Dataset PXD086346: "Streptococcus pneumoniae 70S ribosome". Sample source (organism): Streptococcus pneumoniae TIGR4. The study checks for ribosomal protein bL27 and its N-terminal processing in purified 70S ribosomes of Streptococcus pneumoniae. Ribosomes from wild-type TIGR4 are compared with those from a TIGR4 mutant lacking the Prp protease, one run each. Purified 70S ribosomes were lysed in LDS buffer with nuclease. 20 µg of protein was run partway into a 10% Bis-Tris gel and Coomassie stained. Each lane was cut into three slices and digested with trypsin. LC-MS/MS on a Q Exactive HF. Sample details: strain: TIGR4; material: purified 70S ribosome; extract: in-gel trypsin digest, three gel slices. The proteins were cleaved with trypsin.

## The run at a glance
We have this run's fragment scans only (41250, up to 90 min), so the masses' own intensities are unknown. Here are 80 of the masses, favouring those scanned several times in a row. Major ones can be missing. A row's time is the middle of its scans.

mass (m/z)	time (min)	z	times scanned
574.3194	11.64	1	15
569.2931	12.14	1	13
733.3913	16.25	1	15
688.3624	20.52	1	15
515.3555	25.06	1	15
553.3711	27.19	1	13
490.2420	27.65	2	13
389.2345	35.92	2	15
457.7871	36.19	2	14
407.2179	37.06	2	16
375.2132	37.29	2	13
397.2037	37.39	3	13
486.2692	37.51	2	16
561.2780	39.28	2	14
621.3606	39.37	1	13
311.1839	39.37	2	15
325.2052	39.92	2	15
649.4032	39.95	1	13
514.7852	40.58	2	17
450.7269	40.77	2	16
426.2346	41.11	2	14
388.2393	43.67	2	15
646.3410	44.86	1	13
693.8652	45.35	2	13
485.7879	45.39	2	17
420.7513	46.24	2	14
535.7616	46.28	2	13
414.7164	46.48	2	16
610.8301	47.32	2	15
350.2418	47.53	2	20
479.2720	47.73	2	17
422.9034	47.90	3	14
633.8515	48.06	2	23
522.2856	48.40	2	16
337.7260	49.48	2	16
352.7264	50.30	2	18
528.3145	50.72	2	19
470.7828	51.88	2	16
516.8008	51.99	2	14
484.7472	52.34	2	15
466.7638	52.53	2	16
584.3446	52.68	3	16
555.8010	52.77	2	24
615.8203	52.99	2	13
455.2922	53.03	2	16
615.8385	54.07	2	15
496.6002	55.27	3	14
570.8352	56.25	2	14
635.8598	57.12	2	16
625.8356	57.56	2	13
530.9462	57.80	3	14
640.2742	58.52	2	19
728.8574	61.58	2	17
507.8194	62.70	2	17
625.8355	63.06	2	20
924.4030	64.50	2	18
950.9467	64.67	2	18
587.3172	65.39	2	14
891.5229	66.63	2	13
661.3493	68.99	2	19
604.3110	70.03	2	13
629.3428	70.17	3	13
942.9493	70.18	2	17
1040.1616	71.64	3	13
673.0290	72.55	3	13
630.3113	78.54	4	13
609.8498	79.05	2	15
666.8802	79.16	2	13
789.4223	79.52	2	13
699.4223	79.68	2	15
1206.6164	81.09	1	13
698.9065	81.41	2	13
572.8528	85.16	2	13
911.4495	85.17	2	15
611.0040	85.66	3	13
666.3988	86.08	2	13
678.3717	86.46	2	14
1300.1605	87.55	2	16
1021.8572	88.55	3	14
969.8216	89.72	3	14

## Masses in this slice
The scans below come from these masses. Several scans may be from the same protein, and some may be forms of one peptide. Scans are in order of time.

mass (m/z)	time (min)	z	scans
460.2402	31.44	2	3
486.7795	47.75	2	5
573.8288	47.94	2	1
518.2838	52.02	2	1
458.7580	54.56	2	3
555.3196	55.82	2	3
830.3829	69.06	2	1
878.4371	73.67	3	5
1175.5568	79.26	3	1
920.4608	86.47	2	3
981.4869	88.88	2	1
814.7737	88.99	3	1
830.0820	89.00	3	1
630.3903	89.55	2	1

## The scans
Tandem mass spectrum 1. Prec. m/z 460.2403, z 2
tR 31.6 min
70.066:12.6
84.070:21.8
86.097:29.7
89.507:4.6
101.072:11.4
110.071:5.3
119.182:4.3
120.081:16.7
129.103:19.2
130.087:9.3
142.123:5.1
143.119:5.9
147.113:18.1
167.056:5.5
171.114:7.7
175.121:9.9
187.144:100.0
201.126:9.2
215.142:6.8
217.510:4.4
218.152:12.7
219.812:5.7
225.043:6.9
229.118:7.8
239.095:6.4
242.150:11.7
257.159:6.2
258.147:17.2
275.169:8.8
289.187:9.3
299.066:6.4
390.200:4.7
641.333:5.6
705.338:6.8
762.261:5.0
Best match: TIDLSDQK
Reliability: 0.65
Competing matches: none close
Protein: ATP-dependent RNA helicase, DEAD/DEAH box family (SP_1483, A0A0H2UQQ9), if the peptide is right
Identified fragments:
mz,ion
187.144,a2
86.097,imm L/I
129.103,y1-H2O
147.113,y1
258.147,y2-NH3
101.072,imm Q
130.087,y1-NH3
201.126,internal LS
275.169,y2
229.118,internal ID
215.142,b2
705.338,y6
390.200,y3

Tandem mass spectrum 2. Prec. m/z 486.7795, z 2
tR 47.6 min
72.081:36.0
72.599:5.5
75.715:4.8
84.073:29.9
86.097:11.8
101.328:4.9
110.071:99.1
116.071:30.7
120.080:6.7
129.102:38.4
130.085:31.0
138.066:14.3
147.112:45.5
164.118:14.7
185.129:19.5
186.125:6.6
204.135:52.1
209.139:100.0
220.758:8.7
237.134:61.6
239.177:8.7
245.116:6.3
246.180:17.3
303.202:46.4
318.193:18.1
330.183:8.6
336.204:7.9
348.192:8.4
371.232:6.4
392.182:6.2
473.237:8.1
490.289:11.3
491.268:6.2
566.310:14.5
Best match: HVDYVIVK
Reliability: 0.85
Competing matches: none close
Protein: Chromosomal replication initiator protein DnaA (dnaA, A0AA44MUH0)
Identified fragments:
mz,ion
209.139,a2
110.071,imm H
237.134,b2
147.112,y1
129.102,y1-H2O
72.081,imm V
130.085,y1-NH3
246.180,y2
86.097,imm L/I

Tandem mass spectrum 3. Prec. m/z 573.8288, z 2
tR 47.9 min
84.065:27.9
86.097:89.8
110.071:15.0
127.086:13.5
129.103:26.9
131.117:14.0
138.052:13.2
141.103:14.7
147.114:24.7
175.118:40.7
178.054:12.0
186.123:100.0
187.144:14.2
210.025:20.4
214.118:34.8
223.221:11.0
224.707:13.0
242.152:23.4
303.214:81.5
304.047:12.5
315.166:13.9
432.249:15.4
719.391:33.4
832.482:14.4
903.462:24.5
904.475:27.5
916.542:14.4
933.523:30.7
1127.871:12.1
Best match: NVTLSLTDKR
Reliability: 0.99
Competing matches: none close
Protein: DNA topoisomerase 4 subunit B (parE, Q59961)
Identified fragments:
mz,ion
186.123,a2
86.097,imm L/I
303.214,y2
175.118,y1
214.118,b2
719.391,y6
933.523,y8
832.482,y7
315.166,b3

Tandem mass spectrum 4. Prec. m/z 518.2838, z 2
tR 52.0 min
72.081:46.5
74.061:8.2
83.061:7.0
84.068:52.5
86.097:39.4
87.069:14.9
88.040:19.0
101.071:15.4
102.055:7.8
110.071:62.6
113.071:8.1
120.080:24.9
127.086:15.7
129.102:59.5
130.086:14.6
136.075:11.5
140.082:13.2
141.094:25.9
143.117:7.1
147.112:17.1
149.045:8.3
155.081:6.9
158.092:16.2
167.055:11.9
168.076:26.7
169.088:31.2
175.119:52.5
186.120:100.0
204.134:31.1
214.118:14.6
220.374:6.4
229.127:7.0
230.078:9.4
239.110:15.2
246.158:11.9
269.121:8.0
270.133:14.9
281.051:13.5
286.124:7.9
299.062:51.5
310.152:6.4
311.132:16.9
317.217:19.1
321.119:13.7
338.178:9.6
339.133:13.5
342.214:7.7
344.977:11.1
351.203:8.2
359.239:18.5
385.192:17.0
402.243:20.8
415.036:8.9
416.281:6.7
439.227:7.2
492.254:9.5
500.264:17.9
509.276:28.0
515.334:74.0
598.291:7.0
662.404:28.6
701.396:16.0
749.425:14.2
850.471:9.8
Best match: QGTSFGVLAR
Reliability: 0.99
Competing matches: none close
Protein: O-antigen polysaccharide polymerase Wzy (SP_1364, A0A0H2UQG6)
Identified fragments:
mz,ion
515.334,y5
175.119,y1
72.081,imm V
86.097,imm L/I
662.404,y6
509.276,parent-H2O++
168.076,b2-H2O
120.080,imm F
359.239,y3
158.092,a2
101.071,a1
749.425,y7
246.158,y2
850.471,y8
74.061,imm T
269.121,b3-H2O
342.214,y3-NH3
229.127,y2-NH3

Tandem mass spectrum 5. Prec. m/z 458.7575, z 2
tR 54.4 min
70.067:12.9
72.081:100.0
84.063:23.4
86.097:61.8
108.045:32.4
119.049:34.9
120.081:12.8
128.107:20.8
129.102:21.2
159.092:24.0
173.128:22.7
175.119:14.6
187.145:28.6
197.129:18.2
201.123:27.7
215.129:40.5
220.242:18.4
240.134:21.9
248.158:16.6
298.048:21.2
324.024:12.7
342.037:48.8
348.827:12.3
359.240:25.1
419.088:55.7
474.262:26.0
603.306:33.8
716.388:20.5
Best match: VTIEDLAR
Reliability: 0.99
Competing matches: none close
Protein: DNA topoisomerase 4 subunit B (parE, Q59961)
Identified fragments:
mz,ion
72.081,imm V
86.097,imm L/I
603.306,y5
201.123,b2
474.262,y4
359.240,y3
173.128,a2
716.388,y6
175.119,y1

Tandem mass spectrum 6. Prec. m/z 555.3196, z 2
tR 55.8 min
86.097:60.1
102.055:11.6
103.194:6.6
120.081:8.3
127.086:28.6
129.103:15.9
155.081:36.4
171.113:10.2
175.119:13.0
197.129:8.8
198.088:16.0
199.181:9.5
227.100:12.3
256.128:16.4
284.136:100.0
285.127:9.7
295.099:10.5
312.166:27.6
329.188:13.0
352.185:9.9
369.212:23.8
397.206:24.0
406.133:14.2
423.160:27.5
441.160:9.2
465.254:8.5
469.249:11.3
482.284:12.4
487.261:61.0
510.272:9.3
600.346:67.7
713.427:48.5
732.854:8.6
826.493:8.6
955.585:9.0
Best match: GPEILIGTPGR
Reliability: 0.99
Competing matches: none close
Protein: ATP-dependent RNA helicase, DEAD/DEAH box family (SP_1483, A0A0H2UQQ9)
Identified fragments:
mz,ion
600.346,y6
487.261,y5
86.097,imm L/I
713.427,y7
155.081,b2
127.086,a2
312.166,y3-NH3
397.206,b4
369.212,a4
256.128,a3
175.119,y1
329.188,y3
227.100,internal PE
102.055,imm E
469.249,y5-H2O
171.113,internal IG

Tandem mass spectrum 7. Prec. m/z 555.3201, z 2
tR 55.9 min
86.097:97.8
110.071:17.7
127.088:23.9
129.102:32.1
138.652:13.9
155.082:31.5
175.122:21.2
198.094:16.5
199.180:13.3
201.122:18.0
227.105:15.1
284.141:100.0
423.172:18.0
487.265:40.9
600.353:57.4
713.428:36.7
The same precursor as scan 6 and at about the same time. Shared peaks include that scan's b2, y1, y5, y6 and y7.
Best match: GPEILIGTPGR
Reliability: 0.99
Competing matches: none close
Protein: ATP-dependent RNA helicase, DEAD/DEAH box family (SP_1483, A0A0H2UQQ9)
Identified fragments:
mz,ion
86.097,imm L/I
600.353,y6
487.265,y5
713.428,y7
155.082,b2
127.088,a2
175.122,y1
227.105,internal PE

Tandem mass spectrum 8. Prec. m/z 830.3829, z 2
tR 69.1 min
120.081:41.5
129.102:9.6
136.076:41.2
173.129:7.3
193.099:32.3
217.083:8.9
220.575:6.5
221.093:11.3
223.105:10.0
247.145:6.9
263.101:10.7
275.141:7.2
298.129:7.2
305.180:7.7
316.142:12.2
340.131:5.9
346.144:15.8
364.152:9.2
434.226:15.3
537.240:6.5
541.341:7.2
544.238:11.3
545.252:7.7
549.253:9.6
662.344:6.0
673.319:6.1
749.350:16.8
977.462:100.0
Best match: GYFDTVPMSLDESAK
Reliability: 0.90
Competing matches: none close
Protein: Maltodextrin transport system permease protein MalD (malD, P0A4N3)
Identified fragments:
mz,ion
977.462,y9
120.081,imm F
136.076,imm Y
193.099,a2
434.226,y4
221.093,b2
263.101,internal FD
549.253,y5
129.102,y1-H2O
364.152,internal FDT
217.083,internal DT
305.180,y3
662.344,y6

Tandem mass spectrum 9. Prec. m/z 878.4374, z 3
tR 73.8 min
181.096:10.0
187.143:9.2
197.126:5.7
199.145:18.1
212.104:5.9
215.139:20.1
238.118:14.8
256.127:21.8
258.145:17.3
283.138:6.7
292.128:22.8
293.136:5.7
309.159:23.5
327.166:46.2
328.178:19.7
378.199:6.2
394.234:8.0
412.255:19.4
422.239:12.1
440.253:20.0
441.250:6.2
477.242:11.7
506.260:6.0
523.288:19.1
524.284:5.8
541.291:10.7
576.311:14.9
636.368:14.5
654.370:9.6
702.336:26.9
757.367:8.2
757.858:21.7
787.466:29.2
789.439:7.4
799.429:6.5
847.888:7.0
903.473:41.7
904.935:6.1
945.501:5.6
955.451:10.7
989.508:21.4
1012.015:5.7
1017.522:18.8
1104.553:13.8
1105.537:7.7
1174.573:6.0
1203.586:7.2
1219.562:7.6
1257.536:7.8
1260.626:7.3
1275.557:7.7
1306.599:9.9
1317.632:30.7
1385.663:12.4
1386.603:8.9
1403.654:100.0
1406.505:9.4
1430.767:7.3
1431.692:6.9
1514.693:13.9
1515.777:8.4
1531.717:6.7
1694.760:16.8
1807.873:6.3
Best match: unknown

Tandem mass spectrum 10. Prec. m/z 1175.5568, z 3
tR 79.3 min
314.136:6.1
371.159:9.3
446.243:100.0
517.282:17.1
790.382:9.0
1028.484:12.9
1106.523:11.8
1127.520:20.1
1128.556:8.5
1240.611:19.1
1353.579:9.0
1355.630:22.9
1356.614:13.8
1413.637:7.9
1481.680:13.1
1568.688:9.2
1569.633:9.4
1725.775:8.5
Best match: no peptide assigned

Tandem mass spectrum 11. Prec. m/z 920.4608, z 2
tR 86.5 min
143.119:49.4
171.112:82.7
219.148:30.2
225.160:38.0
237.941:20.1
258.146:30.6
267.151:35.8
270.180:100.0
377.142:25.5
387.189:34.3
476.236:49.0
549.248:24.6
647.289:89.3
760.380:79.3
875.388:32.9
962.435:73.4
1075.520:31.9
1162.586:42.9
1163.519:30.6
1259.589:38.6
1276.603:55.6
Best match: GLVFFNSLSDLGNAEEK
Reliability: 0.99
Competing matches: none close
Protein: ATP-dependent RNA helicase, DEAD/DEAH box family (SP_1483, A0A0H2UQQ9)
Identified fragments:
mz,ion
270.180,b3
647.289,y6
171.112,b2
760.380,y7
962.435,y9
1276.603,y12
143.119,a2
476.236,y4
387.189,y3-H2O
1075.520,y10
258.146,y2-H2O

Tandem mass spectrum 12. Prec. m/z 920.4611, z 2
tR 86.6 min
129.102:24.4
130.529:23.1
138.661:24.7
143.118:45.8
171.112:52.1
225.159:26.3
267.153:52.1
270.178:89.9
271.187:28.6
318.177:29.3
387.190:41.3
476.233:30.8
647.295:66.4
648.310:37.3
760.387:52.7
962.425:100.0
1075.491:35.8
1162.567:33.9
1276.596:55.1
Same precursor as scan 11 and at about the same time. Shared peaks include that scan's b2, b3, y4, y6, y7, y9 and y12.
Best match: GLVFFNSLSDLGNAEEK
Reliability: 0.99
Competing matches: none close
Protein: ATP-dependent RNA helicase, DEAD/DEAH box family (SP_1483, A0A0H2UQQ9)
Identified fragments:
mz,ion
962.425,y9
270.178,b3
647.295,y6
1276.596,y12
760.387,y7
171.112,b2
143.118,a2
387.190,y3-H2O
1162.567,y11
476.233,y4
129.102,y1-H2O

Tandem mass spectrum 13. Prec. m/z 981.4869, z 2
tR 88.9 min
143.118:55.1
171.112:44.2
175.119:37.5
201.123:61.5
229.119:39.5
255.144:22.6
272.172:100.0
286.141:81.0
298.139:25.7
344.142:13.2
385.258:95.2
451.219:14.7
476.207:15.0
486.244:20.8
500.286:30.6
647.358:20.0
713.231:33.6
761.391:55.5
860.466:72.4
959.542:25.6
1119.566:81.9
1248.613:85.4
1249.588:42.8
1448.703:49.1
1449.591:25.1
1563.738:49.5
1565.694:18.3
Best match: GIDIDSLEC[Carbamidomethyl]VVNFDIPR
Reliability: 0.99
Competing matches: none close
Protein: ATP-dependent RNA helicase, DEAD/DEAH box family (SP_1483, A0A0H2UQQ9)
Identified fragments:
mz,ion
272.172,y2
385.258,y3
1248.613,y10
1119.566,y9
286.141,b3
860.466,y7
201.123,internal SL
761.391,y6
143.118,a2
1563.738,y13
1448.703,y12
171.112,b2
229.119,internal ID
175.119,y1
500.286,y4
959.542,y8
255.144,y2-NH3
647.358,y5

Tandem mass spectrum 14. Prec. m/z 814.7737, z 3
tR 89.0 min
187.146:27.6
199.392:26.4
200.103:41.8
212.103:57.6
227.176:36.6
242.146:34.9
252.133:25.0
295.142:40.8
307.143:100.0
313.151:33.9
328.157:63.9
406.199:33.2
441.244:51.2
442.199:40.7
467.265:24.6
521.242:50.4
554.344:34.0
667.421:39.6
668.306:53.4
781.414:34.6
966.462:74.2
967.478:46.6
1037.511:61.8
Best match: AQQLLILAPNTELAGQIFDVC[Carbamidomethyl]K
Reliability: 0.90
Competing matches: none close
Protein: ATP-dependent RNA helicase, DEAD/DEAH box family (SP_1483, A0A0H2UQQ9)
Identified fragments:
mz,ion
307.143,y2
966.462,y8
328.157,b3
1037.511,y9
212.103,internal PN
668.306,y5
441.244,b4
521.242,y4
200.103,b2
295.142,internal PNT-H2O
667.421,b6
227.176,internal LL
313.151,internal PNT

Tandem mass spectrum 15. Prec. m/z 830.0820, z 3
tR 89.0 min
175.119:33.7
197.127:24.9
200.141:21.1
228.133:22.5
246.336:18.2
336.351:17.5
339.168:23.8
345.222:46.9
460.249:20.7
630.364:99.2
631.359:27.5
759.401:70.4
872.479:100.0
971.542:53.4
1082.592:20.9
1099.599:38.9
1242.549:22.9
Best match: EININNYNDDAIQVLEGLDAVR
Reliability: 0.90
Competing matches: none close
Protein: DNA topoisomerase 4 subunit B (parE, Q59961)
Identified fragments:
mz,ion
872.479,y8
630.364,y6
759.401,y7
971.542,y9
345.222,y3
1099.599,y10
175.119,y1
339.168,b3-H2O
228.133,internal IN
1082.592,y10-NH3
460.249,y4

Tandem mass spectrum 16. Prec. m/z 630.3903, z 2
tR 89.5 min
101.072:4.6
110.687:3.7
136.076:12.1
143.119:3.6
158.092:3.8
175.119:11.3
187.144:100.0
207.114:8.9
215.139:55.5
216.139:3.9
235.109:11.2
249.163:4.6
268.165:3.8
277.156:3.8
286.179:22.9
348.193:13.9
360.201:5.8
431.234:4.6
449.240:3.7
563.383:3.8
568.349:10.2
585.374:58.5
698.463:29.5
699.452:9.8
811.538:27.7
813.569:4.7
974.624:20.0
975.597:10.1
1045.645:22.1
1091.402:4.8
Best match: TLAYLLPSLLR
Reliability: 0.99
Competing matches: none close
Protein: ATP-dependent RNA helicase, DEAD/DEAH box family (SP_1483, A0A0H2UQQ9)
Identified fragments:
mz,ion
187.144,a2
585.374,y5
215.139,b2
698.463,y6
811.538,y7
286.179,b3
1045.645,y9
348.193,internal LAY
136.076,imm Y
175.119,y1
235.109,internal AY
568.349,y5-NH3
207.114,internal AY-CO
249.163,internal YL-CO
431.234,b4-H2O
277.156,internal YL
158.092,y1-NH3
268.165,b3-H2O
449.240,b4

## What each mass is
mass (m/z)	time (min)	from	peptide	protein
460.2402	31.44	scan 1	TIDLSDQK (uncertain)	ATP-dependent RNA helicase, DEAD/DEAH box family (A0A0H2UQQ9), if the peptide is right
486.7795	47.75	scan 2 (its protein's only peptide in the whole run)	HVDYVIVK	dnaA (rests on one peptide)
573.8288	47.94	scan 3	NVTLSLTDKR	parE
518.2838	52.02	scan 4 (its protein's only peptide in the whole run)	QGTSFGVLAR	O-antigen polysaccharide polymerase Wzy (A0A0H2UQG6) (rests on one peptide)
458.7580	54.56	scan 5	VTIEDLAR	parE
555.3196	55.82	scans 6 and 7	GPEILIGTPGR	ATP-dependent RNA helicase, DEAD/DEAH box family (A0A0H2UQQ9)
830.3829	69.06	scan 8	GYFDTVPMSLDESAK	malD
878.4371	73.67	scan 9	unlabelled	-
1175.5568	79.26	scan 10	unlabelled	-
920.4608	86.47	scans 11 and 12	GLVFFNSLSDLGNAEEK	ATP-dependent RNA helicase, DEAD/DEAH box family (A0A0H2UQQ9)
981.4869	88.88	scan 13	GIDIDSLEC[Carbamidomethyl]VVNFDIPR	ATP-dependent RNA helicase, DEAD/DEAH box family (A0A0H2UQQ9)
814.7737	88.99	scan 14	AQQLLILAPNTELAGQIFDVC[Carbamidomethyl]K	ATP-dependent RNA helicase, DEAD/DEAH box family (A0A0H2UQQ9)
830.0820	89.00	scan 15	EININNYNDDAIQVLEGLDAVR	parE
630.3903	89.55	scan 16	TLAYLLPSLLR	ATP-dependent RNA helicase, DEAD/DEAH box family (A0A0H2UQQ9)

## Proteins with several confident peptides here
- Scans 3, 5 and 15: 3 peptides of DNA topoisomerase 4 subunit B (parE, Q59961). These scans cover residues 5-26, 206-215 and 606-613 of its 647 residues.
- Scans 6, 7, 11, 12, 13, 14 and 16: 5 peptides of ATP-dependent RNA helicase, DEAD/DEAH box family (SP_1483, A0A0H2UQQ9). These scans cover residues 49-59, 65-86, 115-125, 231-247 and 291-307 of its 360 residues. Scan 1 may belong here too.